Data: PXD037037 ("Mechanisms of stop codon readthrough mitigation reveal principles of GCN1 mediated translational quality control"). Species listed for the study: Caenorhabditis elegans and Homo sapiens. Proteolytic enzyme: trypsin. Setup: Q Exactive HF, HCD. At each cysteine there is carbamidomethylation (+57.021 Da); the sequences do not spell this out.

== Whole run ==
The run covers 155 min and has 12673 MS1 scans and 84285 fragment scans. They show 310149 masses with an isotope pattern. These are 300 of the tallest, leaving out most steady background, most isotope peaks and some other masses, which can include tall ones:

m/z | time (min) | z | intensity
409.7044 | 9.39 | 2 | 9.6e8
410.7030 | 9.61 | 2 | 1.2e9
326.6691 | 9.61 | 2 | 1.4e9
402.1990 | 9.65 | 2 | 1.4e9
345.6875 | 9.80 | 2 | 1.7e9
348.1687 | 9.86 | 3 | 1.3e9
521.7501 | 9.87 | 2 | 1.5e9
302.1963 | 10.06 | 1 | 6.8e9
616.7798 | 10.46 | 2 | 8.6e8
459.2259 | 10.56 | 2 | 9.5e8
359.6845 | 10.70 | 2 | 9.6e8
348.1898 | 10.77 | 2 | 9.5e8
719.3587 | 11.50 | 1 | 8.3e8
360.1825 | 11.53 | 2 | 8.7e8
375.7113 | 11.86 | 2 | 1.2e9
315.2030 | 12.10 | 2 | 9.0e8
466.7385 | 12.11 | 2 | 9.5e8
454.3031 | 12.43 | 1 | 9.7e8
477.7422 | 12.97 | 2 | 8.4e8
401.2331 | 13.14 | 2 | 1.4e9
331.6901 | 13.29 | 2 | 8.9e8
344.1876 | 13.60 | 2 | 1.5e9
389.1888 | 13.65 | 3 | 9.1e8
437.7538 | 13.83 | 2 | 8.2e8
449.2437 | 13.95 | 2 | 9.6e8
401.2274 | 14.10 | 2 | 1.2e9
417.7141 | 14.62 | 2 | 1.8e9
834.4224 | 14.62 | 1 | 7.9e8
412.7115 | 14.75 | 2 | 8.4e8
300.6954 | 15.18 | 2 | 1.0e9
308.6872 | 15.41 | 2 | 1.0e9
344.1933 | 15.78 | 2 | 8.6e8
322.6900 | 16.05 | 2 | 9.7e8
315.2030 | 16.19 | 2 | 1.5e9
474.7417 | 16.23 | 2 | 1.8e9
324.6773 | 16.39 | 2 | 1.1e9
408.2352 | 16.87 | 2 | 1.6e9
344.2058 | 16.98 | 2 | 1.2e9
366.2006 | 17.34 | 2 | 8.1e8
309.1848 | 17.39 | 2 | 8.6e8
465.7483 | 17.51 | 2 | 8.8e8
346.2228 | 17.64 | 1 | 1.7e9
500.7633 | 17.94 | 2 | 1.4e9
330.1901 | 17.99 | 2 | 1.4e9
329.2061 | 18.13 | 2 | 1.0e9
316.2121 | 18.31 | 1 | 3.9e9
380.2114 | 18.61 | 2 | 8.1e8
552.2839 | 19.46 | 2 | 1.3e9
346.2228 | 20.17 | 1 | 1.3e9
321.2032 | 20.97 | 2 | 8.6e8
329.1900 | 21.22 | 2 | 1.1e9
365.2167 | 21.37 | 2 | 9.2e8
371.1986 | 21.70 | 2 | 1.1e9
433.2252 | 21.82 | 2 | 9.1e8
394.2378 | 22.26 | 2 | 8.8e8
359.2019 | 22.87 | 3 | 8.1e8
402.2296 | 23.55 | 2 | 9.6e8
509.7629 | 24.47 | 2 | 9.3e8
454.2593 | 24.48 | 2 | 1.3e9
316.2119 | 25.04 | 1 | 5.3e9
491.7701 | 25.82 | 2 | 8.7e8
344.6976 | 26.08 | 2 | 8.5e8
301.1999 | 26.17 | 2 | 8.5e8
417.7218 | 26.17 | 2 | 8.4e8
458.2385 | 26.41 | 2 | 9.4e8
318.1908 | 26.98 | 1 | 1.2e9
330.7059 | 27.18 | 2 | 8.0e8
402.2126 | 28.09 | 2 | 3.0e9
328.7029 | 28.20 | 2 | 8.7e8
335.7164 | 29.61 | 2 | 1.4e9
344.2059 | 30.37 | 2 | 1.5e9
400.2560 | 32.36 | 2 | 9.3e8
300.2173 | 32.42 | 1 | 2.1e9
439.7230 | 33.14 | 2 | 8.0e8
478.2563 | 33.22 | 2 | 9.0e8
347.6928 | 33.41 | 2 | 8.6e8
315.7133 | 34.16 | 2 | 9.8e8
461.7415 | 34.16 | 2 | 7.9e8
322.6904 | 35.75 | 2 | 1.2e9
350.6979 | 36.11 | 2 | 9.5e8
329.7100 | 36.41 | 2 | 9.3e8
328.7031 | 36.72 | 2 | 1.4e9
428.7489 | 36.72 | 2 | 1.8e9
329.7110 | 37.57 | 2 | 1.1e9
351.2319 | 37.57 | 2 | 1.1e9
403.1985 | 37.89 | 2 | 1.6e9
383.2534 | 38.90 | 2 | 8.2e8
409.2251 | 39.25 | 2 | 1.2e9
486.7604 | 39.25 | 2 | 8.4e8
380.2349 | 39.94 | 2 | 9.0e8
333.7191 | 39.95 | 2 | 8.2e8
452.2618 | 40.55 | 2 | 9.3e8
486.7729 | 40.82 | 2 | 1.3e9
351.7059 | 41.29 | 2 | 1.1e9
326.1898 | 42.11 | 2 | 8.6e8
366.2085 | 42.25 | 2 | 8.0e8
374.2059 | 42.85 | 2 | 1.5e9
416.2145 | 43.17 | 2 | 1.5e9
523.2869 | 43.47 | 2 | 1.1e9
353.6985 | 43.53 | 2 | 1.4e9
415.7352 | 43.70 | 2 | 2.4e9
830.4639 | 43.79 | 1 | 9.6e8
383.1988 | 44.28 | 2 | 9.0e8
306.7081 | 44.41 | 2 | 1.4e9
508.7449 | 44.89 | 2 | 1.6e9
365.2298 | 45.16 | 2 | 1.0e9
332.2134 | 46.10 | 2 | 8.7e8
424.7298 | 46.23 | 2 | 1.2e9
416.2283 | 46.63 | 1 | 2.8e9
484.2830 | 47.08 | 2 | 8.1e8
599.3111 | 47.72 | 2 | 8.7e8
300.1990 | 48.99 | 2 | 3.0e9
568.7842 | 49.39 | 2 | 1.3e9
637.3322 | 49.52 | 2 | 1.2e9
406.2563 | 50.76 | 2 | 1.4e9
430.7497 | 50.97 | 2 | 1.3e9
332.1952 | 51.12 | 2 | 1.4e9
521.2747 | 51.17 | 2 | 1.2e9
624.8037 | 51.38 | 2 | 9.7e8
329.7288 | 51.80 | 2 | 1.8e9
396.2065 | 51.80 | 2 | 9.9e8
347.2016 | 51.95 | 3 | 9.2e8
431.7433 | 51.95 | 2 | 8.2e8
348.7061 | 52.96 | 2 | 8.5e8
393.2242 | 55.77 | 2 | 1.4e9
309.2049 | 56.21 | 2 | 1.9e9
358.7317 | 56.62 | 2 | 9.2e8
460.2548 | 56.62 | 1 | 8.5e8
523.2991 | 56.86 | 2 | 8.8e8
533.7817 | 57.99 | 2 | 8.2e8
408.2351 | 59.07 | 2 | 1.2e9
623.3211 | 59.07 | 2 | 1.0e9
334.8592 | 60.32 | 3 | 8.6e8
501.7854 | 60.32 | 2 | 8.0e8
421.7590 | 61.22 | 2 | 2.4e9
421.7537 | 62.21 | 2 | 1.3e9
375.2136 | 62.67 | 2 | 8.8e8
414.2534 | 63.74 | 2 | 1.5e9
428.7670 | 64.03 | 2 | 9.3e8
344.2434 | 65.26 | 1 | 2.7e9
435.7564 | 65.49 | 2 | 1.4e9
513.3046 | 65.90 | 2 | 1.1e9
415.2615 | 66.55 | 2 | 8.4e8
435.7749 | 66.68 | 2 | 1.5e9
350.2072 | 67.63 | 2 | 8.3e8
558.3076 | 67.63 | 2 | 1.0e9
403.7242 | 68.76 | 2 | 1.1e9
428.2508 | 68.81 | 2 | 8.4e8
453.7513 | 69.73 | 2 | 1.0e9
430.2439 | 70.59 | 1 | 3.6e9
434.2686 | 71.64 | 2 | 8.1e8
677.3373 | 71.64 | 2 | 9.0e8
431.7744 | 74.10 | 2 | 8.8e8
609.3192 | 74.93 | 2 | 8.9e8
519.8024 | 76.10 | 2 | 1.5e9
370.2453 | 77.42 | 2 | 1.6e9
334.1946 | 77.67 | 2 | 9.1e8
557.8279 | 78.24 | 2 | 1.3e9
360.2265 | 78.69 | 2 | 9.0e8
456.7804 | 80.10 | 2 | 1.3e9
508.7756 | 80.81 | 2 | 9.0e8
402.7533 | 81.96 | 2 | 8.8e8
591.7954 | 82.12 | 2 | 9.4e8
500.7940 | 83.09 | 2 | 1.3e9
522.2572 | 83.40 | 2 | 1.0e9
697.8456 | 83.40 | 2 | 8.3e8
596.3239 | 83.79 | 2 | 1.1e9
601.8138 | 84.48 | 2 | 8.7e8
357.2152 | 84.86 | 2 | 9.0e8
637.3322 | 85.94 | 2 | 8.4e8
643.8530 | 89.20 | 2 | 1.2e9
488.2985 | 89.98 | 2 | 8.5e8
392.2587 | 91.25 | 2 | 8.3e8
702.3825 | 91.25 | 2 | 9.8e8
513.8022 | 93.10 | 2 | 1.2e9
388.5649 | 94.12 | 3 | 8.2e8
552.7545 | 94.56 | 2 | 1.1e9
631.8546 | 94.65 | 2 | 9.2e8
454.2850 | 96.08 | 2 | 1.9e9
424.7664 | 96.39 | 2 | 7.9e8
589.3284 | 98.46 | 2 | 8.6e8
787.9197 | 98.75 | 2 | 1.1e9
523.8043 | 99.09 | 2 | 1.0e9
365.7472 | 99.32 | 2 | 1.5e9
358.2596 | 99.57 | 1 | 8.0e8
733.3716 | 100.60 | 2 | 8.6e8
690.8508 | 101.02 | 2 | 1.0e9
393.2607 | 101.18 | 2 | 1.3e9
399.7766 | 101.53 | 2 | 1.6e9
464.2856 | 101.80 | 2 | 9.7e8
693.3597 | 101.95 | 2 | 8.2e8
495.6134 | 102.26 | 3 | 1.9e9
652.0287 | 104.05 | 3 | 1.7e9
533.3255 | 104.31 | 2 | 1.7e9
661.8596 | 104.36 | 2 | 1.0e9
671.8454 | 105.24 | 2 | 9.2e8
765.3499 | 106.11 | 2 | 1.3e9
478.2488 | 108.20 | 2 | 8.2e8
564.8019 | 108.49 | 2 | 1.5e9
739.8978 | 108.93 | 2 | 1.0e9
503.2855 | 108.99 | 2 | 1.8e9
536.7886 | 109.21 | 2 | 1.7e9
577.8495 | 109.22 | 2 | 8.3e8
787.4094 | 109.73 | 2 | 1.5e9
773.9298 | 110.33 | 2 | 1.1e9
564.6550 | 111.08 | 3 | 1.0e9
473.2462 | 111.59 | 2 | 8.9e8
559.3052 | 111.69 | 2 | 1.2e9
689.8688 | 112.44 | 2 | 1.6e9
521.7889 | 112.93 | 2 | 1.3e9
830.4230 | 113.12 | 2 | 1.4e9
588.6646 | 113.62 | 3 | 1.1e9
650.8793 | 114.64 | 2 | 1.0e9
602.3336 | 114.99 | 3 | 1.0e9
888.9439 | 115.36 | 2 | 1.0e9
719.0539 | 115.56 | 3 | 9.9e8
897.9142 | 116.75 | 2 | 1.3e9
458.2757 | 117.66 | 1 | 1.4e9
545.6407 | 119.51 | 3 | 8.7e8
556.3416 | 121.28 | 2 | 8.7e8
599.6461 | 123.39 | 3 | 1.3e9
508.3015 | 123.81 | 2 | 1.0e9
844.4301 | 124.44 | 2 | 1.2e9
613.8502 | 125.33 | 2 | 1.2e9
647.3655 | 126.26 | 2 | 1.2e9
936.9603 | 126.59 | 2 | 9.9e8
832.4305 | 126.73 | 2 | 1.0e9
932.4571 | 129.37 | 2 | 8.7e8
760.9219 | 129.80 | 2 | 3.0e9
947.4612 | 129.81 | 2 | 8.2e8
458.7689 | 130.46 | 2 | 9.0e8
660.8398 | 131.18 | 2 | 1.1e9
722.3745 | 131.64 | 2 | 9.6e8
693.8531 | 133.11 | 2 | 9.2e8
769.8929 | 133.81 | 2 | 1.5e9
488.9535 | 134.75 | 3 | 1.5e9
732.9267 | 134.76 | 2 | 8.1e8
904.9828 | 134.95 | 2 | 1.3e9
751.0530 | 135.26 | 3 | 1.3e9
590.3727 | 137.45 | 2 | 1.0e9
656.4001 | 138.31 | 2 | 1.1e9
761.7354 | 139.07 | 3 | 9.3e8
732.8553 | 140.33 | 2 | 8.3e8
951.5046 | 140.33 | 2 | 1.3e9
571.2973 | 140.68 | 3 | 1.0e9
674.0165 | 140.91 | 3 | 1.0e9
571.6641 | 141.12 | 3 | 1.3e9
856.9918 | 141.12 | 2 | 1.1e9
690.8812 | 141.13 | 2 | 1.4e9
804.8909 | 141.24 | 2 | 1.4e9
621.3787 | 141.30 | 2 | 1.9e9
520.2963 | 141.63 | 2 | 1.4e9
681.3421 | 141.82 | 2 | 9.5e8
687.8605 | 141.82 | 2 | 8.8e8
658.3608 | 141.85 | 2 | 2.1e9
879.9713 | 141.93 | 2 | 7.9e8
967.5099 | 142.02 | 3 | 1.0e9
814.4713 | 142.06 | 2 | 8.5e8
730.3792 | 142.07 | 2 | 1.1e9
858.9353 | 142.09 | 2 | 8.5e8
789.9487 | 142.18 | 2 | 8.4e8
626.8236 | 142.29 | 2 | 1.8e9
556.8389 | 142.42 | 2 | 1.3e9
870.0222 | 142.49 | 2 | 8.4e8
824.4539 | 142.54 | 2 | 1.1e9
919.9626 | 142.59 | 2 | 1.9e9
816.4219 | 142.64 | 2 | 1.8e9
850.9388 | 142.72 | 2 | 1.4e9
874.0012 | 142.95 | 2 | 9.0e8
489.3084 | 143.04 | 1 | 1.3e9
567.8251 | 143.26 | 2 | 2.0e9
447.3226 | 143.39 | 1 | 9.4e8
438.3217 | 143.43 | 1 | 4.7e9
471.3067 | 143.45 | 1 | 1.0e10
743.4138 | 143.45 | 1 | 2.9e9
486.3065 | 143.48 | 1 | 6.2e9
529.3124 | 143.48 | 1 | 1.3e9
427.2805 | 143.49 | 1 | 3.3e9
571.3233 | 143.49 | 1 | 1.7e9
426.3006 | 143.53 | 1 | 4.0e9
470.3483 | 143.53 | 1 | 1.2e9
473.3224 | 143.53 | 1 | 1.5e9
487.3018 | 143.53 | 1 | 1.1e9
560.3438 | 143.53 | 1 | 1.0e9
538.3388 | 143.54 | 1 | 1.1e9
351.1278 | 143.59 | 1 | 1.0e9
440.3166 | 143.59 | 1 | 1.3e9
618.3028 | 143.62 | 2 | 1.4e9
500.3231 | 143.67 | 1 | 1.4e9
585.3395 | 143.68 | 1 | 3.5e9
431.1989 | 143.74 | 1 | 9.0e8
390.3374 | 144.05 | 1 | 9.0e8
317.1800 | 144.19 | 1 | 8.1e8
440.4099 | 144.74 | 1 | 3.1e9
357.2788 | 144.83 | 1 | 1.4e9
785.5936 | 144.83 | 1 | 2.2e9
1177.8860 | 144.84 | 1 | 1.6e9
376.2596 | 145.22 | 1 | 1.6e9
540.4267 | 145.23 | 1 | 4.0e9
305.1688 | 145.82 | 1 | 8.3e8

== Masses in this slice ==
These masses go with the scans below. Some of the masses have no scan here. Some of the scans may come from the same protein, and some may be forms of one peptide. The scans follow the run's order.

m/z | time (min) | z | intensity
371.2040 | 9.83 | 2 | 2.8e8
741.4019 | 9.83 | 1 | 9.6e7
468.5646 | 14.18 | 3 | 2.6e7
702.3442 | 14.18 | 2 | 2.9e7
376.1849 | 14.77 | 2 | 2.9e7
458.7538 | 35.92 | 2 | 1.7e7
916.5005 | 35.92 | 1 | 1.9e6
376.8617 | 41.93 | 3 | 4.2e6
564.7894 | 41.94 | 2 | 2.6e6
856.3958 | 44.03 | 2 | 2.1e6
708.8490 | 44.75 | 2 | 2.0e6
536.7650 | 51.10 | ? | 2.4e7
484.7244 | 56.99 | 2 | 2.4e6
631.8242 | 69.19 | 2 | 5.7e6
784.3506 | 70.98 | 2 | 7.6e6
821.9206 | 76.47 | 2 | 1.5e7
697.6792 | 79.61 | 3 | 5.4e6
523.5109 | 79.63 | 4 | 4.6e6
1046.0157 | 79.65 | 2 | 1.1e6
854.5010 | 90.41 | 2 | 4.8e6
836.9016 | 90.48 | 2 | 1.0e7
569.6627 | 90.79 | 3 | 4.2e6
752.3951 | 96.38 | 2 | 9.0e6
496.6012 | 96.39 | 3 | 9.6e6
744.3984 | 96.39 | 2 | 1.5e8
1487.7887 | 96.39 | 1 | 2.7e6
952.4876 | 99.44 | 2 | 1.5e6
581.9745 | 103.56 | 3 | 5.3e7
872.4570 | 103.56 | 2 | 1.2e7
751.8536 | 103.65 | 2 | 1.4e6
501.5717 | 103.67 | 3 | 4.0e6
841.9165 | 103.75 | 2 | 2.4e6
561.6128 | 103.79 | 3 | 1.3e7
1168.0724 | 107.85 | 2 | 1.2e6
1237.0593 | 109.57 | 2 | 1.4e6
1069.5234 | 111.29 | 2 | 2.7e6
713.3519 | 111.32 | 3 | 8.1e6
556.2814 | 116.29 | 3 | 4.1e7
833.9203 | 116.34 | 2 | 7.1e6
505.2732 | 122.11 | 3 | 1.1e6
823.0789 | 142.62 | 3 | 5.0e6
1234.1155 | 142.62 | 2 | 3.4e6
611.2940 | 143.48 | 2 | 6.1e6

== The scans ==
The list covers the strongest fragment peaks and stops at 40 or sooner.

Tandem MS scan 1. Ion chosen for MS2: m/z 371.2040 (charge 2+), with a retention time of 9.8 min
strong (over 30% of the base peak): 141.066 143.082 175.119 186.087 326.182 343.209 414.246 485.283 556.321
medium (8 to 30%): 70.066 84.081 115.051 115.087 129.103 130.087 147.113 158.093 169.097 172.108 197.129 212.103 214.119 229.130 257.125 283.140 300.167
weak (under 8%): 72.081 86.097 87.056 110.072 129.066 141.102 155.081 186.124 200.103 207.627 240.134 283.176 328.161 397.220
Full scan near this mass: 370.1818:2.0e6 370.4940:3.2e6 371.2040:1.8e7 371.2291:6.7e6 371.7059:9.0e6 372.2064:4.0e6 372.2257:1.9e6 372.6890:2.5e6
Candidate peptides:
#1 GGAAAAPAR 0.99
Source protein: Protein transport protein Sec61 subunit beta (sec-61.b, Q95XS2)
Marked peaks:
186.087 b(3)
485.283 y(5)
414.246 y(4)
343.209 y(3)
556.321 y(6)
175.119 y(1)
143.082 AA internal
326.182 y(3)-NH3
115.087 AA-CO internal
229.130 y(2)-NH3
257.125 b(4)
115.051 b(2)
169.097 AP internal
70.066 Imm-P
214.119 AAA internal
158.093 a(3)
300.167 a(5)
328.161 b(5)
87.056 a(2)
129.066 GA internal
397.220 y(4)-NH3
141.102 AP-CO internal
207.627 y(4) 2+
240.134 AAP internal
200.103 GAA internal

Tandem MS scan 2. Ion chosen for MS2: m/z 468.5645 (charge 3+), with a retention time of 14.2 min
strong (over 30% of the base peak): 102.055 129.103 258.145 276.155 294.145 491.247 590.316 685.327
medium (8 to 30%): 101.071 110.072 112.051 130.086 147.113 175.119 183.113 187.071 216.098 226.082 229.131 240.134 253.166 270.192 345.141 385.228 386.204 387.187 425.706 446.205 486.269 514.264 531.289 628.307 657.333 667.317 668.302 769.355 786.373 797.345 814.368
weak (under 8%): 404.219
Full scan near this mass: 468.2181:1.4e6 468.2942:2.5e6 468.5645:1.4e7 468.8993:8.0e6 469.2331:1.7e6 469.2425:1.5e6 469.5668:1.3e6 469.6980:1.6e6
Candidate peptides:
#1 IRDENGEVSQEK 0.99
Source protein: Calcium-transporting ATPase (mca-3, O76832)
Marked peaks:
491.247 y(4)
590.316 y(5)
102.055 Imm-E
685.327 b(6)
129.103 y(1)-H2O
276.155 y(2)
258.145 y(2)-H2O
814.368 b(7)
147.113 y(1)
797.345 b(7)-NH3
216.098 SQ internal
514.264 b(4)
387.187 y(3)-NH3
253.166 b(2)-NH3
628.307 b(5)
130.086 y(1)-NH3
786.373 a(7)
101.071 Imm-Q
187.071 GE internal
657.333 a(6)
345.141 SQE internal
486.269 a(4)
386.204 y(3)-H2O
667.317 b(6)-H2O
668.302 b(6)-NH3
270.192 b(2)
404.219 y(3)

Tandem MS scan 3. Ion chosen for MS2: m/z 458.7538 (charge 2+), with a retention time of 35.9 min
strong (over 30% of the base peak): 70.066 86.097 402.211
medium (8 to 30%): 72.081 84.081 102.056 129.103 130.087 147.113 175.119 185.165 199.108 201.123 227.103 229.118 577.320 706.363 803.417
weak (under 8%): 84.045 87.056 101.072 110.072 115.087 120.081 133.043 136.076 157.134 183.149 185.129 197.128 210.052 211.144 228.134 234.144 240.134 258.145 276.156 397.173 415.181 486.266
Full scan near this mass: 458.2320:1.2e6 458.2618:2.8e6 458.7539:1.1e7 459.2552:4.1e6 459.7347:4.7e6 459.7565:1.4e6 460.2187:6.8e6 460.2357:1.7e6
Candidate peptides:
#1 IPESTLEK 0.99
Source protein: V-type proton ATPase subunit B 1 (vha-12, Q19626)
Marked peaks:
86.097 Imm-L/I
402.211 y(7) 2+
70.066 Imm-P
129.103 y(1)-H2O
147.113 y(1)
84.081 Imm-K-NH3
803.417 y(7)
130.087 y(1)-NH3
706.363 y(6)
199.108 PE-CO internal
577.320 y(5)
227.103 PE internal
102.056 Imm-E
258.145 y(2)-H2O
84.045 Imm-E-H2O
183.149 a(2)
276.156 y(2)
211.144 b(2)
415.181 PEST internal

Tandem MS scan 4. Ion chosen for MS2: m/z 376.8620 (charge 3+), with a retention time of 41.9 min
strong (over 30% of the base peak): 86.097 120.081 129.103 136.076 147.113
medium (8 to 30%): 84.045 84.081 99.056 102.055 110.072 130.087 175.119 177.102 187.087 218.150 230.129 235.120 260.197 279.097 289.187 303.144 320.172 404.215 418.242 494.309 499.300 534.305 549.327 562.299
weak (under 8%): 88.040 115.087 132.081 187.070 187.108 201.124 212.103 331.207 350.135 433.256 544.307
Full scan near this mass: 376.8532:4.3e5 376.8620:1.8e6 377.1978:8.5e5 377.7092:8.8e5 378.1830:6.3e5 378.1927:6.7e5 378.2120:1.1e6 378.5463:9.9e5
Candidate peptides:
#1 YRIEYDAAK 0.99
Source protein: Lamin-1 (lmn-1, Q21443)
Marked peaks:
136.076 Imm-Y
86.097 Imm-L/I
147.113 y(1)
129.103 y(1)-H2O
130.087 y(1)-NH3
320.172 b(2)
303.144 b(2)-NH3
84.081 Imm-K-NH3
102.055 Imm-E
562.299 b(4)
218.150 y(2)
404.215 y(4)
289.187 y(3)
84.045 Imm-E-H2O
534.305 a(4)
279.097 YD internal
88.040 Imm-D
187.070 DA internal
433.256 b(3)
201.124 y(2)-NH3
350.135 YDA internal

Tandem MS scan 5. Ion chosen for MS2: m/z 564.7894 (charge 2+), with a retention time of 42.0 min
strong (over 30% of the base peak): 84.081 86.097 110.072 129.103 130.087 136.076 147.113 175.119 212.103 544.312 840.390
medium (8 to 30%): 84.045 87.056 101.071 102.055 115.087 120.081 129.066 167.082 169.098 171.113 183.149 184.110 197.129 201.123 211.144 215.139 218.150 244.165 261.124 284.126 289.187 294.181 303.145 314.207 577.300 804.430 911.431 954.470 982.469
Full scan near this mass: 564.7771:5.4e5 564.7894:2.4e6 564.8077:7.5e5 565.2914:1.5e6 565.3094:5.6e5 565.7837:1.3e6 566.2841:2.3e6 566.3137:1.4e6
Same neutral mass as scan 4, in a different charge state and at about the same time. Shared peaks include that scan's y(1), y(2) and y(3).
Candidate peptides:
#1 YRIEYDAAK 0.90
Source protein: Lamin-1 (lmn-1, Q21443)
Marked peaks:
147.113 y(1)
129.103 y(1)-H2O
86.097 Imm-L/I
84.081 Imm-K-NH3
130.087 y(1)-NH3
840.390 b(6)
136.076 Imm-Y
911.431 b(7)
218.150 y(2)
954.470 a(8)
102.055 Imm-E
84.045 Imm-E-H2O
289.187 y(3)
201.123 y(2)-NH3
982.469 b(8)
303.145 b(2)-NH3

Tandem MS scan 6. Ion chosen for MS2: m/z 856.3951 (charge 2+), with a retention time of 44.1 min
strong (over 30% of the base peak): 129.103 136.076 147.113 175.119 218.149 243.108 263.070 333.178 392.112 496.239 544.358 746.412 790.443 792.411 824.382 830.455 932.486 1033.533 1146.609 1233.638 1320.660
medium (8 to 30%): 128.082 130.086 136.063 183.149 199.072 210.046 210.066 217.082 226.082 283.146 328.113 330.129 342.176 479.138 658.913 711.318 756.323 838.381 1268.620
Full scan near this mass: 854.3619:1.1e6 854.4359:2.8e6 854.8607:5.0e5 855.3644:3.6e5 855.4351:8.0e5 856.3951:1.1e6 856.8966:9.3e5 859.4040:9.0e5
Candidate peptides:
#1 M(ox)DESSLTGESDQIRK 0.99
Source protein: Calcium-transporting ATPase (mca-3, O76832)
Marked peaks:
1033.533 y(9)
932.486 y(8)
263.070 b(2)
147.113 y(1)
129.103 y(1)-H2O
392.112 b(3)
1320.660 y(12)
1233.638 y(11)
746.412 y(6)
544.358 y(4)
1146.609 y(10)
130.086 y(1)-NH3
199.072 b(2)-CH4SO
479.138 b(4)
328.113 b(3)-CH4SO

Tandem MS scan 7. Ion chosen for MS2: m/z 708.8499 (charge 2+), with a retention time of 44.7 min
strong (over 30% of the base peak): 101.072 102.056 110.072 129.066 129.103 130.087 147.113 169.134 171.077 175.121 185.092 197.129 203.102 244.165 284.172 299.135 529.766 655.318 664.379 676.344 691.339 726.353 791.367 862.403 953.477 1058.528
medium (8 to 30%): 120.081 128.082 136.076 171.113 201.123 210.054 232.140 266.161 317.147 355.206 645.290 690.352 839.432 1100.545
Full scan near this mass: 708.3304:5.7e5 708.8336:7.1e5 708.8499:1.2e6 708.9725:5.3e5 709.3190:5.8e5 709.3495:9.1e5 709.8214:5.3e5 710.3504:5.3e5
Candidate peptides:
#1 STQFNLAANDAHK 0.99
Source protein: Probable voltage-dependent anion-selective channel (vdac-1, Q21752)
Marked peaks:
101.072 Imm-Q
147.113 y(1)
110.072 Imm-H
129.103 y(1)-H2O
726.353 y(7)
130.087 y(1)-NH3
171.077 b(2)-H2O
299.135 b(3)-H2O
284.172 y(2)
953.477 y(9)
655.318 y(6)
691.339 b(6)
120.081 Imm-F
317.147 b(3)
1100.545 y(10)
355.206 y(3)
839.432 y(8)
266.161 y(2)-H2O

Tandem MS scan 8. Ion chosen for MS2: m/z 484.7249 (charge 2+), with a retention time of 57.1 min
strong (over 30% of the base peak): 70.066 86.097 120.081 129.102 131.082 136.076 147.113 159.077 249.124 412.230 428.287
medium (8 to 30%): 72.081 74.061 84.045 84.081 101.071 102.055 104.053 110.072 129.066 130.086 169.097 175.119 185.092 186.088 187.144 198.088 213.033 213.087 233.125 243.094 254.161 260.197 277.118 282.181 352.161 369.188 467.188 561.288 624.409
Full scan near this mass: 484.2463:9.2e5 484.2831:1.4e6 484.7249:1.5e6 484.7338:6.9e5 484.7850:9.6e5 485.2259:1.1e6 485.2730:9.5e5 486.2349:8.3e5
Candidate peptides:
#1 FEMPTESK 0.90
Source protein: Uncharacterized protein (CELE_E03H12.7, O02129)
Marked peaks:
120.081 Imm-F
147.113 y(1)
249.124 a(2)
129.102 y(1)-H2O
70.066 Imm-P
277.118 b(2)
84.081 Imm-K-NH3
130.086 y(1)-NH3
102.055 Imm-E
561.288 y(5)
84.045 Imm-E-H2O
74.061 Imm-T
104.053 Imm-M

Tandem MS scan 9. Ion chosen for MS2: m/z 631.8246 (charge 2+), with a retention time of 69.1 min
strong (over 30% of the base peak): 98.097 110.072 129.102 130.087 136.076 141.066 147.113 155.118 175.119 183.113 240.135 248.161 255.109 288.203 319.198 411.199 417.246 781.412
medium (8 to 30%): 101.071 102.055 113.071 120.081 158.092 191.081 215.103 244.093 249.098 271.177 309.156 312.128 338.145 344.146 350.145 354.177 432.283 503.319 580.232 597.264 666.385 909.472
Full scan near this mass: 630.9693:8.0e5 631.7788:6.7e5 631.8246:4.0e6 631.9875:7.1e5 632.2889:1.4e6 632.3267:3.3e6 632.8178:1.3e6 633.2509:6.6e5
Candidate peptides:
#1 (+26)-VGGNGADYALATK 0.90
Source protein: Probable voltage-dependent anion-selective channel (vdac-1, Q21752)
Marked peaks:
183.113 b(2)
147.113 y(1)
155.118 a(2)
129.102 y(1)-H2O
136.076 Imm-Y
248.161 y(2)
319.198 y(3)
240.135 b(3)
130.087 y(1)-NH3
781.412 y(7)
98.097 a(1)
411.199 b(5)
432.283 y(4)
666.385 y(6)
503.319 y(5)
909.472 y(9)
244.093 GAD internal
580.232 b(7)-NH3
597.264 b(7)
354.177 b(4)

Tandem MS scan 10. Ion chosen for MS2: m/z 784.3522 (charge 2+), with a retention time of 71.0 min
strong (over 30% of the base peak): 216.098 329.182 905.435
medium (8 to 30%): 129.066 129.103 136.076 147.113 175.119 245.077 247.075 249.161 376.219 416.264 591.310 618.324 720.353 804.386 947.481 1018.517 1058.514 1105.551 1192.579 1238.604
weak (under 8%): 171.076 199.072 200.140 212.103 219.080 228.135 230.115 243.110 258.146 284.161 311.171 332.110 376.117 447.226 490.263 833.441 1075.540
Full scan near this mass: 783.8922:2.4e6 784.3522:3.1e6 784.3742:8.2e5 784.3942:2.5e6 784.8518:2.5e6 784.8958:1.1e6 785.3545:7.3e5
Candidate peptides:
#1 MDESSLTGESDQIR 0.99
Source protein: Calcium-transporting ATPase (mca-3, O76832)
Marked peaks:
905.435 y(8)
804.386 y(7)
247.075 b(2)
175.119 y(1)
1018.517 y(9)
1105.551 y(10)
618.324 y(5)
416.264 y(3)
1192.579 y(11)
376.117 b(3)
219.080 a(2)
332.110 DES internal
Probable second peptide in the scan: TNLYQNLETNTQK (2+, m/z 783.89): y(1) 147.113, b(2) 216.098, b(3) 329.182, y(3) 376.219, y(4) 490.263, y(5) 591.310, y(6) 720.353, y(7) 833.441, y(8) 947.481, y(9) 1075.540, y(10) 1238.604

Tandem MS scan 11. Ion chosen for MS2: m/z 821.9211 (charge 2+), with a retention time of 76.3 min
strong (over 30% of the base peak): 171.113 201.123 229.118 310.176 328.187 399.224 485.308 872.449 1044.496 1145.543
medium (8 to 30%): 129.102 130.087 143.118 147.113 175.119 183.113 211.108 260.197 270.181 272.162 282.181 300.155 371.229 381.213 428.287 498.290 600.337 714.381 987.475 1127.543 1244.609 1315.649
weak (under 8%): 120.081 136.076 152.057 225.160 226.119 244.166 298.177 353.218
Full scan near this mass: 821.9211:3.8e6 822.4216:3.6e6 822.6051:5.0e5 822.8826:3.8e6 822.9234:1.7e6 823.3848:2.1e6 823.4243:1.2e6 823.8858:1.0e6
Candidate peptides:
#1 EVVAVTGDGTNDGPALK 0.99
Source protein: Calcium-transporting ATPase (mca-3, O76832)
Marked peaks:
229.118 b(2)
1145.543 y(12)
201.123 a(2)
399.224 b(4)
485.308 y(5)
328.187 b(3)
310.176 b(3)-H2O
1044.496 y(11)
872.449 y(9)
171.113 VA internal
381.213 b(4)-H2O
1244.609 y(13)
428.287 y(4)
1315.649 y(14)
143.118 VA-CO internal
147.113 y(1)
371.229 a(4)
270.181 VVA internal
282.181 PAL internal
211.108 b(2)-H2O
987.475 y(10)
129.102 y(1)-H2O
600.337 y(6)
260.197 y(2)
714.381 y(7)
1127.543 y(12)-H2O
272.162 AVT internal
130.087 y(1)-NH3
498.290 b(5)
226.119 GPA internal

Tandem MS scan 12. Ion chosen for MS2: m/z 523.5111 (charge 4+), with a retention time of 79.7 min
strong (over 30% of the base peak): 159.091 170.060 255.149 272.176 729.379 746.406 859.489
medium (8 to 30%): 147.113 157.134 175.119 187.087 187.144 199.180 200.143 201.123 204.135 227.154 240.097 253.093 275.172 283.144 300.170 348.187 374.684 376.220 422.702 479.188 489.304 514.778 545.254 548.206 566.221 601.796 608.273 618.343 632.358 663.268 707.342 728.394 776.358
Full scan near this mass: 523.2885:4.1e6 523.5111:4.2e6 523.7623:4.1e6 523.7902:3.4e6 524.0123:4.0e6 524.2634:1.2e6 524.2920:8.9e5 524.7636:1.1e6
Candidate peptides:
#1 SPEHDPIILSGTHVMEGSGK 0.99
Source protein: Calcium-transporting ATPase (mca-3, O76832)
Marked peaks:
566.221 b(5)
147.113 y(1)
545.254 y(11) 2+
776.358 b(7)
601.796 y(12) 2+
608.273 y(6)
422.702 y(8) 2+
707.342 y(7)
204.135 y(2)
663.268 b(6)
479.188 PEHD internal
348.187 y(4)
548.206 b(5)-H2O
Probable second peptide in the scan: WIQELTGAK (2+, m/z 523.29): y(3) 275.172, b(2) 300.170, y(4) 376.220, y(5) 489.304, y(6) 618.343, y(7) 746.406, y(8) 859.489

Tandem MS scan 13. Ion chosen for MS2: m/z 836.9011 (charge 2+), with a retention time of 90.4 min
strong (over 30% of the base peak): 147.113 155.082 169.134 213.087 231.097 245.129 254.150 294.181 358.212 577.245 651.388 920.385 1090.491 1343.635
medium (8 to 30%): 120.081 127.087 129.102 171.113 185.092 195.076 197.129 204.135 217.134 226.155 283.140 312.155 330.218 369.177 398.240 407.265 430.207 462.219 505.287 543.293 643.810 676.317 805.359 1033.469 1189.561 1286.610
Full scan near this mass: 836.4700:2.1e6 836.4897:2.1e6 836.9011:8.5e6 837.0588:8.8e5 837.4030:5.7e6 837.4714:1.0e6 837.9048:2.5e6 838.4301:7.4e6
Candidate peptides:
#1 ETVGPVGIDEVDEEGK 0.99
Source protein: Lamin-1 (lmn-1, Q21443)
Marked peaks:
1090.491 y(10)
213.087 b(2)-H2O
169.134 PV-CO internal
920.385 y(8)
155.082 GP internal
254.150 VGP internal
1343.635 y(13)
577.245 y(5)
231.097 b(2)
147.113 y(1)
1286.610 y(12)
643.810 y(12) 2+
312.155 b(3)-H2O
129.102 y(1)-H2O
204.135 y(2)
197.129 PV internal
171.113 GI internal
1189.561 y(11)
369.177 b(4)-H2O
805.359 y(7)
1033.469 y(9)
462.219 y(4)
127.087 GP-CO internal
676.317 y(6)

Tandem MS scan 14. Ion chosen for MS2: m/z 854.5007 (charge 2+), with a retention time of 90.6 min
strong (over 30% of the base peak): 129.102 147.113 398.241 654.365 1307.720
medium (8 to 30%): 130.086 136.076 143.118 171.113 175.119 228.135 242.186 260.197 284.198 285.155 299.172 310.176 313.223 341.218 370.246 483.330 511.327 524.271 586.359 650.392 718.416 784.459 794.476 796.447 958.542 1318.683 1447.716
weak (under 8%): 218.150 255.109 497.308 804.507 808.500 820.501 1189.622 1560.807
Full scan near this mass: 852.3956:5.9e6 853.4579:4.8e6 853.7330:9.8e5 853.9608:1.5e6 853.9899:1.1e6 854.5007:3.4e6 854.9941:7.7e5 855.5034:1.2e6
Candidate peptides:
#1 SAIKPPITDPTPSALAK picked at isotope +1 0.90
Source protein: Uncharacterized protein (CELE_E03H12.7, O02129)
Marked peaks:
129.102 y(1)-H2O
147.113 y(1)
1307.720 y(13)
654.365 y(13) 2+
130.086 y(1)-NH3
784.459 y(8)
313.223 y(3)-H2O
524.271 PPITD internal
586.359 y(6)
718.416 y(14) 2+
808.500 b(8)
218.150 y(2)
497.308 b(5)

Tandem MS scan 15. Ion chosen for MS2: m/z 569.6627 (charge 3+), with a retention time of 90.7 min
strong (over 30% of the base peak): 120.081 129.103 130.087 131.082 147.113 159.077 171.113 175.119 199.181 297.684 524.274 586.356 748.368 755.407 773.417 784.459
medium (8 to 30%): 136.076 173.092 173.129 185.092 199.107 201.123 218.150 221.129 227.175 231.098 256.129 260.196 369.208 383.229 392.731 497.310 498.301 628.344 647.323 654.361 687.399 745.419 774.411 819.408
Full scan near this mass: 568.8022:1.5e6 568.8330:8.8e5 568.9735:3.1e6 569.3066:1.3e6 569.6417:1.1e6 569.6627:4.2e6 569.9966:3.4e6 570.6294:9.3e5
Candidate peptides:
#1 SAIKPPITDPTPSALAK 0.99
Source protein: Uncharacterized protein (CELE_E03H12.7, O02129)
Marked peaks:
586.356 y(6)
129.103 y(1)-H2O
147.113 y(1)
131.082 a(2)
524.274 PPITD internal
159.077 b(2)
784.459 y(8)
171.113 PT-CO internal
297.684 b(6) 2+
130.087 y(1)-NH3
199.107 PT internal
256.129 PSA internal
745.419 b(15) 2+
392.731 y(8) 2+
383.229 b(4)-NH3
218.150 y(2)
654.361 y(13) 2+
201.123 y(2)-NH3
497.310 b(5)
185.092 PS internal
687.399 y(7)
Probable second peptide in the scan: DRIITSSLATEEELK (3+, m/z 568.97): y(2) 260.196, b(4) 498.301, y(5) 647.323, y(6) 748.368, b(7) 773.417, y(7) 819.408

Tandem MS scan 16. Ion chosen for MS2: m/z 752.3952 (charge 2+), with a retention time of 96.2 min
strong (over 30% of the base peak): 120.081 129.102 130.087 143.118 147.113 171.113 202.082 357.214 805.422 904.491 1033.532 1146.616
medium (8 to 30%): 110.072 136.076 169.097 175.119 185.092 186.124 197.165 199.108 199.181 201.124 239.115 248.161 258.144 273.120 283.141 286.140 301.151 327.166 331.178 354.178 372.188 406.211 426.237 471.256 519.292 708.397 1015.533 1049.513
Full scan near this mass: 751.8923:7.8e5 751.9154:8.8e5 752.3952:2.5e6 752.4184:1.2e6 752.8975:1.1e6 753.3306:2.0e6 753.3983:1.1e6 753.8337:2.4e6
Candidate peptides:
#1 VASNVEVGTQLGW(ox)K 0.75
#2 anything else 0.25
Source protein: Probable voltage-dependent anion-selective channel (vdac-1, Q21752), if the peptide is right
Marked peaks:
129.102 y(1)-H2O
147.113 y(1)
171.113 b(2)
202.082 SN internal
805.422 y(7)
1033.532 y(9)
143.118 a(2)
130.087 y(1)-NH3
904.491 y(8)
406.211 y(3)
372.188 b(4)
301.151 SNV internal
331.178 y(2)-H2O
354.178 b(4)-H2O
519.292 y(4)
273.120 ASN internal
286.140 EVG internal
258.144 b(3)
471.256 b(5)
283.141 SNV-H2O internal

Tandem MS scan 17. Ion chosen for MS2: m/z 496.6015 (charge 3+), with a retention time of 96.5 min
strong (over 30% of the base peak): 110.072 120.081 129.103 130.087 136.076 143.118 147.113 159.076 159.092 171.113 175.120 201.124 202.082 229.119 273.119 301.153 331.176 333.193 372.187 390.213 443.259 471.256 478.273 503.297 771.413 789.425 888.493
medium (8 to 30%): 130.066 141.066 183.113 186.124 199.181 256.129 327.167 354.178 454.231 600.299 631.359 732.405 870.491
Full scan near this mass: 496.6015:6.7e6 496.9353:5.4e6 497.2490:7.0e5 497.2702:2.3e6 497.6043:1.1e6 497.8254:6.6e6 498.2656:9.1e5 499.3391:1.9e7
Candidate peptides:
#1 VASNVEVGTQLGWK 0.99
Source protein: Probable voltage-dependent anion-selective channel (vdac-1, Q21752)
Marked peaks:
147.113 y(1)
390.213 y(3)
143.118 a(2)
171.113 b(2)
789.425 y(7)
372.187 b(4)
129.103 y(1)-H2O
202.082 SN internal
503.297 y(4)
130.087 y(1)-NH3
471.256 b(5)
159.092 Imm-W
888.493 y(8)
301.153 SNV internal
771.413 y(7)-H2O
229.119 VE internal
333.193 y(2)
159.076 AS internal
443.259 a(5)
201.124 VE-CO internal
273.119 ASN internal
600.299 b(6)
354.178 b(4)-H2O
141.066 AS-H2O internal
631.359 y(5)
870.491 y(8)-H2O
732.405 y(6)
454.231 b(5)-NH3

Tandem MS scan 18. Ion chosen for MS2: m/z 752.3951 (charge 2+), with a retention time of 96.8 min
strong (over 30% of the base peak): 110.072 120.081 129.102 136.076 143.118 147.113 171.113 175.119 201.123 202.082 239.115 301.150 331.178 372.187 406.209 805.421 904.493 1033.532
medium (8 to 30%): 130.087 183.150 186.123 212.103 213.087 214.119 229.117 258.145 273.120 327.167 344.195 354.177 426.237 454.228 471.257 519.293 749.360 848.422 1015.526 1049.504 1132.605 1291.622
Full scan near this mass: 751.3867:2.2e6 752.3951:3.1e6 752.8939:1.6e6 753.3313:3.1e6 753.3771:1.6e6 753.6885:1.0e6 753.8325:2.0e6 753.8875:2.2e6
Compared with scan 17, this peptide measures about 15.99 Da heavier. Recurring here: scan 17's b(2), b(4), b(5) and y(1). Shifted by that mass: that scan's y(3) to 406.209, y(4) to 519.293, y(7) to 805.421, y(8) to 904.493.
Candidate peptides:
#1 VASNVEVGTQLGW(ox)K 0.75
#2 anything else 0.25
Source protein: Probable voltage-dependent anion-selective channel (vdac-1, Q21752), if the peptide is right
Marked peaks:
171.113 b(2)
202.082 SN internal
805.421 y(7)
143.118 a(2)
1033.532 y(9)
147.113 y(1)
904.493 y(8)
129.102 y(1)-H2O
201.123 VE-CO internal
406.209 y(3)
372.187 b(4)
301.150 SNV internal
331.178 y(2)-H2O
519.293 y(4)
130.087 y(1)-NH3
229.117 VE internal
258.145 b(3)
273.120 ASN internal
471.257 b(5)
344.195 a(4)
186.123 NV-CO internal
454.228 b(5)-NH3
354.177 b(4)-H2O
1015.526 y(9)-H2O
214.119 NV internal
1132.605 y(10)

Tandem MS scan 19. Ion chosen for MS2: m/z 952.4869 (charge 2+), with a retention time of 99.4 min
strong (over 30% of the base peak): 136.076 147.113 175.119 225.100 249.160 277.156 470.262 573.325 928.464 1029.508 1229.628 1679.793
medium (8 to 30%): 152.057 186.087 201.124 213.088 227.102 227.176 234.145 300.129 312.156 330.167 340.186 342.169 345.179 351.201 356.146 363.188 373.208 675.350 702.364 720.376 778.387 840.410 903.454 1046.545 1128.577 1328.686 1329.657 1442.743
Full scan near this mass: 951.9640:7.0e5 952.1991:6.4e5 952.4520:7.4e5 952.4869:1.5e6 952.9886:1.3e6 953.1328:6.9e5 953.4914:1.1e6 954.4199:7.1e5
Candidate peptides:
#1 YLGQNVTVTPEEPIESK 0.99
Source protein: ATPase family protein 2 homolog (cdc-48.3, Q21222)
Marked peaks:
573.325 y(5)
928.464 y(8)
1029.508 y(9)
1229.628 y(11)
136.076 Imm-Y
249.160 a(2)
277.156 b(2)
147.113 y(1)
186.087 GQ internal
312.156 IES-H2O internal
1128.577 y(10)
300.129 GQN internal
356.146 PEE internal
330.167 IES internal
702.364 y(6)
345.179 y(3)-H2O
363.188 y(3)
201.124 VT internal
234.145 y(2)
340.186 EPI internal
1328.686 y(12)
675.350 b(6)
227.102 PE internal
1442.743 y(13)

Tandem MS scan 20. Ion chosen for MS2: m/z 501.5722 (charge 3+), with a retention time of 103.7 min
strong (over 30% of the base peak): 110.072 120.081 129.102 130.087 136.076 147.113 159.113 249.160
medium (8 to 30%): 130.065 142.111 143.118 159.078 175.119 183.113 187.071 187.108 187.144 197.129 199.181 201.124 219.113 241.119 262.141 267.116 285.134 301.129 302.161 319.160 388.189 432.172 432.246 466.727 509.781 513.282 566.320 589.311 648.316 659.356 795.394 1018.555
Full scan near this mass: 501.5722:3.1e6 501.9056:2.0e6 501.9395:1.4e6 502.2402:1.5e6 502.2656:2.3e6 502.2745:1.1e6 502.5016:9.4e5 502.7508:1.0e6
Candidate peptides:
#1 LYMYHFTDIGDK 0.99
Source protein: Lipase maturation factor (CELE_K11G12.6, Q2L6Y0)
Marked peaks:
136.076 Imm-Y
147.113 y(1)
129.102 y(1)-H2O
110.072 Imm-H
120.081 Imm-F
130.087 y(1)-NH3
249.160 a(2)
466.727 y(8) 2+
795.394 y(7)
432.246 y(4)
262.141 y(2)
319.160 y(3)
301.129 YH internal
648.316 y(6)
432.172 MYH internal
285.134 HF internal

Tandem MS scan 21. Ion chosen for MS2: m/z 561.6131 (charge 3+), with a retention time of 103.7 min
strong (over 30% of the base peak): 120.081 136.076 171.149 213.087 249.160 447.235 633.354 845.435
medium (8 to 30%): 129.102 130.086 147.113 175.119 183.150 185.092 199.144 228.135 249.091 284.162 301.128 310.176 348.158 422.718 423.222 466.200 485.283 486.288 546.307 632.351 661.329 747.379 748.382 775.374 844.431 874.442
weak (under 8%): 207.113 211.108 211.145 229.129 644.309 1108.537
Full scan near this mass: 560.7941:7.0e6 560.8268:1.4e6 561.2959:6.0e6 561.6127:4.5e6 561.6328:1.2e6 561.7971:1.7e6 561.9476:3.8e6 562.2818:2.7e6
Candidate peptides:
#1 M(ox)TVVQSFVNDVHYK 0.99
Source protein: Calcium-transporting ATPase (mca-3, O76832)
Marked peaks:
120.081 Imm-F
136.076 Imm-Y
171.149 VV-CO internal
775.374 y(6)
249.091 b(2)
199.144 VV internal
348.158 b(3)
185.092 b(2)-CH4SO
310.176 y(2)
147.113 y(1)
546.307 y(4)
129.102 y(1)-H2O
874.442 y(7)
130.086 y(1)-NH3
301.128 HY internal
228.135 VQ internal
284.162 b(3)-CH4SO
661.329 y(5)
644.309 b(6)-H2O
1108.537 y(9)

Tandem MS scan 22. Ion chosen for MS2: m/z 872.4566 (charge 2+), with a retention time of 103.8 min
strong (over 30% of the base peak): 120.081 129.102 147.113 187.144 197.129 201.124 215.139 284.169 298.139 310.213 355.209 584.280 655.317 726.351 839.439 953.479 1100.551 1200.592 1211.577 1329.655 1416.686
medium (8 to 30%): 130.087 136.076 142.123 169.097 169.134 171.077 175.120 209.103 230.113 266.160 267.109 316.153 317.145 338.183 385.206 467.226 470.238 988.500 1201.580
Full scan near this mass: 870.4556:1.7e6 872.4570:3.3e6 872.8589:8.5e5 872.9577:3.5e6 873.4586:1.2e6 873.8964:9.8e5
Against scan 7, this peptide measures about 327.21 Da heavier. Shared peaks include scan 7's y(1), y(2), y(3), y(6), y(7), y(8), y(9) and y(10).
Candidate peptides:
#1 LTLSTQFNLAANDAHK 0.99
Source protein: Probable voltage-dependent anion-selective channel (vdac-1, Q21752)
Marked peaks:
1100.551 y(10)
215.139 b(2)
726.351 y(7)
197.129 b(2)-H2O
187.144 a(2)
655.317 y(6)
953.479 y(9)
310.213 b(3)-H2O
284.169 y(2)
1416.686 y(13)
147.113 y(1)
839.439 y(8)
1329.655 y(12)
355.209 y(3)
120.081 Imm-F
1211.577 y(11)-NH3
584.280 y(5)
129.102 y(1)-H2O
201.124 LS internal
230.113 TQ internal
266.160 y(2)-H2O
130.087 y(1)-NH3
470.238 y(4)
317.145 STQ internal
209.103 AH internal
338.183 y(3)-NH3

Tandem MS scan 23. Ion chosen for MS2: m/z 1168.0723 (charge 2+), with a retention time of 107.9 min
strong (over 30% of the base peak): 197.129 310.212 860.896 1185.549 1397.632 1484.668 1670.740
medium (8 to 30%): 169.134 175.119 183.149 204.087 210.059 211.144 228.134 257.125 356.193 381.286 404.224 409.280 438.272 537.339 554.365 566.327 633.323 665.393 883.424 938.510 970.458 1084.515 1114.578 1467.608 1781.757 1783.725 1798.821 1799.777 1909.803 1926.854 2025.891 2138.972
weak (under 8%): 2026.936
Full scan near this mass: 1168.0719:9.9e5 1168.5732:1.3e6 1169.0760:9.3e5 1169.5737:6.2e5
Candidate peptides:
#1 VPLVQQWSPDTNSSYTQTQR 0.99
Source protein: Calcium-transporting ATPase (mca-3, O76832)
Marked peaks:
1397.632 y(12)
1484.668 y(13)
310.212 b(3)
1670.740 y(14)
1185.549 y(10)
197.129 b(2)
438.272 PLVQ internal
211.144 PL internal
409.280 b(4)
1798.821 y(15)
537.339 b(5)
1926.854 y(16)
566.327 PLVQQ internal
175.119 y(1)
356.193 VQQ internal
665.393 b(6)
381.286 a(4)
228.134 VQ internal
183.149 PL-CO internal
1781.757 y(15)-NH3
257.125 QQ internal
1909.803 y(16)-NH3
883.424 y(7)
970.458 y(8)
169.134 a(2)
633.323 y(5)
938.510 b(8)
404.224 y(3)
1084.515 y(9)

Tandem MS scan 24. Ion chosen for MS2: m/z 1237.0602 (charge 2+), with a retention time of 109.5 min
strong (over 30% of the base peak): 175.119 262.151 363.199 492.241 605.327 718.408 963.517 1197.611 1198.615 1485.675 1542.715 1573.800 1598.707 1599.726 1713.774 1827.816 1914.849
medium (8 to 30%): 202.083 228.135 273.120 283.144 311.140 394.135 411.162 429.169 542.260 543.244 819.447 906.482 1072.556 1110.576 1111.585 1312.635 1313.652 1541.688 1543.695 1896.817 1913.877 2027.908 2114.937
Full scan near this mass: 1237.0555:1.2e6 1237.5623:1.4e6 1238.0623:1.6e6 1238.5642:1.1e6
Candidate peptides:
#1 SANSSLSNNGGGDDSFGSTLLETSR 0.99
Source protein: Lamin-1 (lmn-1, Q21443)
Marked peaks:
492.241 y(4)
363.199 y(3)
605.327 y(5)
1198.615 y(11) isotope
963.517 y(9)
175.119 y(1)
1197.611 y(11)
262.151 y(2)
1598.707 y(16)
718.408 y(6)
429.169 b(5)-H2O
202.083 NS internal
1111.585 y(10) isotope
1312.635 y(12)
1110.576 y(10)
273.120 b(3)
906.482 y(8)
542.260 b(6)-H2O
819.447 y(7)
1541.688 y(15)
543.244 b(6)-NH3
1896.817 y(19)-NH3

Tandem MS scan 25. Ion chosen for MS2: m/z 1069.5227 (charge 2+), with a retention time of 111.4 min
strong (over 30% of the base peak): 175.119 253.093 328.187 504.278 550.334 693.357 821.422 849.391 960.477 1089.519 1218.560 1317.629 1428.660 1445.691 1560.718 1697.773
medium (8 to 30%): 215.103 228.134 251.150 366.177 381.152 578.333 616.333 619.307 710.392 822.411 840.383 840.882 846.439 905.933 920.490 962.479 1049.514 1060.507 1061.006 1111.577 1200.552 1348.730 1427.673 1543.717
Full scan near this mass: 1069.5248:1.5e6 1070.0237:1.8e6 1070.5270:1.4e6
Candidate peptides:
#1 VDILHDQVEENGGLDSLER 0.99
Source protein: Importin subunit alpha-2 (ima-2, P91276)
Marked peaks:
1560.718 y(14)
504.278 y(4)
849.391 y(15) 2+
1218.560 y(11)
328.187 b(3)
1697.773 y(15)
175.119 y(1)
1317.629 y(12)
1445.691 y(13)
253.093 HD internal
960.477 y(9)
693.357 b(6)
1089.519 y(10)
821.422 b(7)
1428.660 y(13)-NH3
550.334 a(5)
578.333 b(5)
962.479 y(17) 2+
1061.006 prec-NH3 2+
920.490 b(8)
846.439 y(8)
251.150 LH internal
905.933 y(16) 2+
840.882 y(15)-NH3 2+
381.152 HDQ internal
215.103 b(2)
619.307 y(5)
228.134 QV internal
1200.552 y(11)-H2O
1427.673 y(13)-H2O
366.177 LHD internal
840.383 y(15)-H2O 2+

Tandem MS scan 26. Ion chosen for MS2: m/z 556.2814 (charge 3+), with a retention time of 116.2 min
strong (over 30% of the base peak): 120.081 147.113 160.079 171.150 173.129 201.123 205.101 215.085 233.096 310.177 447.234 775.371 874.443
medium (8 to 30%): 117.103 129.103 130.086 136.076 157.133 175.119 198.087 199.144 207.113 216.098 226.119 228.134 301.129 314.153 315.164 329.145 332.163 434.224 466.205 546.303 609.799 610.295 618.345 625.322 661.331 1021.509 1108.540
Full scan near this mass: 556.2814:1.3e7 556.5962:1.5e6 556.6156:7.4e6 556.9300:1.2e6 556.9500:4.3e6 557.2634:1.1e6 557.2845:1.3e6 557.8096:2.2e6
Relative to scan 21, the neutral mass is about 16.00 Da lighter. Recurring here: that scan's y(1), y(2), y(4), y(5), y(6), y(7) and y(9). Shifted by that mass: that scan's b(2) to 233.096, b(3) to 332.163.
Candidate peptides:
#1 MTVVQSFVNDVHYK 0.99
Source protein: Calcium-transporting ATPase (mca-3, O76832)
Marked peaks:
120.081 Imm-F
171.150 VV-CO internal
447.234 y(3)
215.085 b(2)-H2O
205.101 a(2)
775.371 y(6)
201.123 TV internal
874.443 y(7)
173.129 TV-CO internal
147.113 y(1)
233.096 b(2)
310.177 y(2)
1108.540 y(9)
546.303 y(4)
314.153 b(3)-H2O
228.134 VQ internal
129.103 y(1)-H2O
136.076 Imm-Y
301.129 HY internal
130.086 y(1)-NH3
661.331 y(5)
199.144 VV internal
610.295 y(10)-NH3 2+
332.163 b(3)
609.799 y(10)-H2O 2+
466.205 NDVH internal
315.164 VQS internal
1021.509 y(8)
216.098 QS internal
198.087 QS-H2O internal
329.145 VND internal

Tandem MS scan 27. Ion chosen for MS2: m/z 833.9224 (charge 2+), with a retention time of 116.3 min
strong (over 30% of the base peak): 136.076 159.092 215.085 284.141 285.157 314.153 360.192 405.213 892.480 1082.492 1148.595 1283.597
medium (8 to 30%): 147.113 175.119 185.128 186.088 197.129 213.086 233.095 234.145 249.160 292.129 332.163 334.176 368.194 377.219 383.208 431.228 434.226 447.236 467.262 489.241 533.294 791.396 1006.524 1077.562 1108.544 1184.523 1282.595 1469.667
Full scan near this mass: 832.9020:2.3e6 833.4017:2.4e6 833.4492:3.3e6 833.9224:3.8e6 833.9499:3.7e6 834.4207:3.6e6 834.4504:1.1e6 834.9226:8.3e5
The same neutral mass as scan 26, at another charge and at about the same time. Shared peaks include scan 26's b(2), b(3), y(1), y(3) and y(9).
Candidate peptides:
#1 MTVVQSFVNDVHYK 0.90
Source protein: Calcium-transporting ATPase (mca-3, O76832)
Marked peaks:
136.076 Imm-Y
314.153 b(3)-H2O
215.085 b(2)-H2O
447.236 y(3)
332.163 b(3)
1108.544 y(9)
233.095 b(2)
334.176 SFV internal
147.113 y(1)
431.228 b(4)

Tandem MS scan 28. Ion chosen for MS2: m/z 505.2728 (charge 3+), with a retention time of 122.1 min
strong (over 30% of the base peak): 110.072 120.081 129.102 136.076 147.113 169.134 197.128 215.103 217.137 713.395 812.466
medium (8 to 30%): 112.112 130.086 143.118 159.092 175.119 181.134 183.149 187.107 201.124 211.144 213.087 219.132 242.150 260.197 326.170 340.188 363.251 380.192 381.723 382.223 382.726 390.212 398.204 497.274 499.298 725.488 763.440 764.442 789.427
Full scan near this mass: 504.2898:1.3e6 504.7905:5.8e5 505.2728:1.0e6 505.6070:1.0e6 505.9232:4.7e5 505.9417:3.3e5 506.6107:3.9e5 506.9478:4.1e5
Candidate peptides:
#1 (+26)-VASNVEVGTQLGWK 0.40
#2 anything else 0.60
Source protein: Probable voltage-dependent anion-selective channel (vdac-1, Q21752), if the peptide is right
Marked peaks:
169.134 a(2)
147.113 y(1)
197.128 b(2)
129.102 y(1)-H2O
398.204 b(4)
130.086 y(1)-NH3
497.274 b(5)
380.192 b(4)-H2O
789.427 y(7)
390.212 y(3)
159.092 Imm-W

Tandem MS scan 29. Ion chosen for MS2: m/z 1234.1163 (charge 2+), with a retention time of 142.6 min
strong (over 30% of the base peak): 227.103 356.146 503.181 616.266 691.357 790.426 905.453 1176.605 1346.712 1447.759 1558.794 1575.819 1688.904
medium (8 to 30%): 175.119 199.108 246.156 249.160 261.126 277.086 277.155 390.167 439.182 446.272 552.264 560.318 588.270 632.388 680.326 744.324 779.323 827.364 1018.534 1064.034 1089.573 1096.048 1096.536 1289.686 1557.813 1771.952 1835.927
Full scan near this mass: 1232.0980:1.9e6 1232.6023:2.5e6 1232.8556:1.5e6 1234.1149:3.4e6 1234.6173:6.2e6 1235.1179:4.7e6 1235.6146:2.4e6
Candidate peptides:
#1 IYPEEM(ox)IQTGISAIDVMNSIAR 0.99
Source protein: V-type proton ATPase subunit B 1 (vha-12, Q19626) (or a close relative)
Marked peaks:
1176.605 y(11)
1447.759 y(14)
1346.712 y(13)
503.181 PEEM(ox) internal
1575.819 y(15)
356.146 PEE internal
790.426 y(7)
227.103 PE internal
616.266 PEEM(ox)I internal
905.453 y(8)
1688.904 y(16)
1558.794 y(15)-NH3
691.357 y(6)
1089.573 y(10)
744.324 PEEM(ox)IQ internal
1018.534 y(9)
249.160 a(2)
1289.686 y(12)
175.119 y(1)
199.108 PE-CO internal
560.318 y(5)
1557.813 y(15)-H2O
246.156 y(2)
779.323 b(6)
446.272 y(4)
277.155 b(2)
277.086 EM(ox) internal
390.167 YPE internal
1096.048 y(20) 2+
1835.927 y(17)
261.126 YP internal

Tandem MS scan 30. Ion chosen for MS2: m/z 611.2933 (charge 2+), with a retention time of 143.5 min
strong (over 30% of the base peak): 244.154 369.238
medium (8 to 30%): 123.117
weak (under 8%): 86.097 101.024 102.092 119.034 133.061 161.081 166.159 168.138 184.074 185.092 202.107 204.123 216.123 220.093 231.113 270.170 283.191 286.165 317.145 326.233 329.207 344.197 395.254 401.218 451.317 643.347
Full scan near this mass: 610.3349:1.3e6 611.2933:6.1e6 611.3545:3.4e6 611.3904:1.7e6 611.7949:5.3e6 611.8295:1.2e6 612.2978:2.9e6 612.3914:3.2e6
Candidate peptides:
#1 (+26)-FGLGLEFDPSN 0.40
#2 anything else 0.60
Source protein: Probable voltage-dependent anion-selective channel (vdac-1, Q21752), if the peptide is right
Marked peaks:
401.218 b(4)
231.113 b(2)
317.145 y(3)
86.097 Imm-L/I
133.061 y(1)
344.197 b(3)
643.347 b(6)
220.093 y(2)

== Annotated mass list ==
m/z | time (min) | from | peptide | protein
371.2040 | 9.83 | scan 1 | GGAAAAPAR | sec-61.b
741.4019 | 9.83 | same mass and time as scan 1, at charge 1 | GGAAAAPAR | sec-61.b
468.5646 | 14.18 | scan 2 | IRDENGEVSQEK | mca-3
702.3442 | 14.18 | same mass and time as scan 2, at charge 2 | IRDENGEVSQEK | mca-3
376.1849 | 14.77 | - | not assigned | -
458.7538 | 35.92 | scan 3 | IPESTLEK | vha-12
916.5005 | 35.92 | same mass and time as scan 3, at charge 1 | IPESTLEK | vha-12
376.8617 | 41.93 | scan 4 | YRIEYDAAK | lmn-1
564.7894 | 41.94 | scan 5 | YRIEYDAAK | lmn-1
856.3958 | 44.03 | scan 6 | M(ox)DESSLTGESDQIRK | mca-3
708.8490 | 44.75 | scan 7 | STQFNLAANDAHK | vdac-1
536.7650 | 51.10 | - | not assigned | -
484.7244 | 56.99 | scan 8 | FEMPTESK | Uncharacterized protein (O02129)
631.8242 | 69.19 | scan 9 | (+26)-VGGNGADYALATK | vdac-1
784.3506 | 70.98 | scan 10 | MDESSLTGESDQIR | mca-3
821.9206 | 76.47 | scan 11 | EVVAVTGDGTNDGPALK | mca-3
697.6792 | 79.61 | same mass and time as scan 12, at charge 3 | SPEHDPIILSGTHVMEGSGK | mca-3
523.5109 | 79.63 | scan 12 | SPEHDPIILSGTHVMEGSGK | mca-3
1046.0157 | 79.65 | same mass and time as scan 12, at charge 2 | SPEHDPIILSGTHVMEGSGK | mca-3
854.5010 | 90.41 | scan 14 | SAIKPPITDPTPSALAK picked at isotope +1 | Uncharacterized protein (O02129)
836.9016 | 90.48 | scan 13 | ETVGPVGIDEVDEEGK | lmn-1
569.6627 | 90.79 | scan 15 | SAIKPPITDPTPSALAK | Uncharacterized protein (O02129)
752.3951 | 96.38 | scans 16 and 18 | VASNVEVGTQLGW(ox)K (uncertain) | vdac-1, if the peptide is right
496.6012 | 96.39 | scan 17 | VASNVEVGTQLGWK | vdac-1
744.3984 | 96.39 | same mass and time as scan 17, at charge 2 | VASNVEVGTQLGWK | vdac-1
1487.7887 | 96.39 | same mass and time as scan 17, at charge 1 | VASNVEVGTQLGWK | vdac-1
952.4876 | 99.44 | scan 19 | YLGQNVTVTPEEPIESK | cdc-48.3
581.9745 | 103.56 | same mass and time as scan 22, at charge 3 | LTLSTQFNLAANDAHK | vdac-1
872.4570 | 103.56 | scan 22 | LTLSTQFNLAANDAHK | vdac-1
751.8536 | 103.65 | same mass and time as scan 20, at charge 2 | LYMYHFTDIGDK | Lipase maturation factor (Q2L6Y0)
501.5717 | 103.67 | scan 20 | LYMYHFTDIGDK | Lipase maturation factor (Q2L6Y0)
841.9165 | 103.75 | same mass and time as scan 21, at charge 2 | M(ox)TVVQSFVNDVHYK | mca-3
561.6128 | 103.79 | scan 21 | M(ox)TVVQSFVNDVHYK | mca-3
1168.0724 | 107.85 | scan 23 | VPLVQQWSPDTNSSYTQTQR | mca-3
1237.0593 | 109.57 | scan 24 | SANSSLSNNGGGDDSFGSTLLETSR | lmn-1
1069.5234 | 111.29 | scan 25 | VDILHDQVEENGGLDSLER | ima-2
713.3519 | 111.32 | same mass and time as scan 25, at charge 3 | VDILHDQVEENGGLDSLER | ima-2
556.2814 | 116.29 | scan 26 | MTVVQSFVNDVHYK | mca-3
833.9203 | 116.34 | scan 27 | MTVVQSFVNDVHYK | mca-3
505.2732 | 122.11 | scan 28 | (+26)-VASNVEVGTQLGWK (only a guess) | vdac-1, if the peptide is right
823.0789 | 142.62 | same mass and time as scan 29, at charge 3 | IYPEEM(ox)IQTGISAIDVMNSIAR | vha-12 (or a close relative)
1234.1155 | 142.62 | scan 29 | IYPEEM(ox)IQTGISAIDVMNSIAR | vha-12 (or a close relative)
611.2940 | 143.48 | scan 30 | (+26)-FGLGLEFDPSN (only a guess) | vdac-1, if the peptide is right

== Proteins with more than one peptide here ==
- Scans 2, 6, 10, 11, 12, 21, 23, 26 and 27: 7 peptides of Calcium-transporting ATPase (mca-3, O76832). These scans cover residues 208-242, 442-455, 711-722, 758-774 and 1198-1217 of its 1237 residues.
- Scans 3 and 29: 2 peptides of V-type proton ATPase subunit B 1 (vha-12, Q19626). These scans cover residues 146-167 and 475-482 of its 491 residues. 1 of the peptides could also come from a close relative.
- Scans 4, 5, 13 and 24: 3 peptides of Lamin-1 (lmn-1, Q21443). These scans cover residues 18-42, 116-124 and 442-457 of its 566 residues.
- Scans 7, 9, 17 and 22: 4 peptides of Probable voltage-dependent anion-selective channel (vdac-1, Q21752). These scans cover residues 198-224 and 257-272 of its 283 residues. Scans 16, 18, 28 and 30 may belong here too.
- Scans 8, 14 and 15: 2 peptides of Uncharacterized protein (CELE_E03H12.7, O02129). These scans cover residues 50-66 and 108-115 of its 168 residues.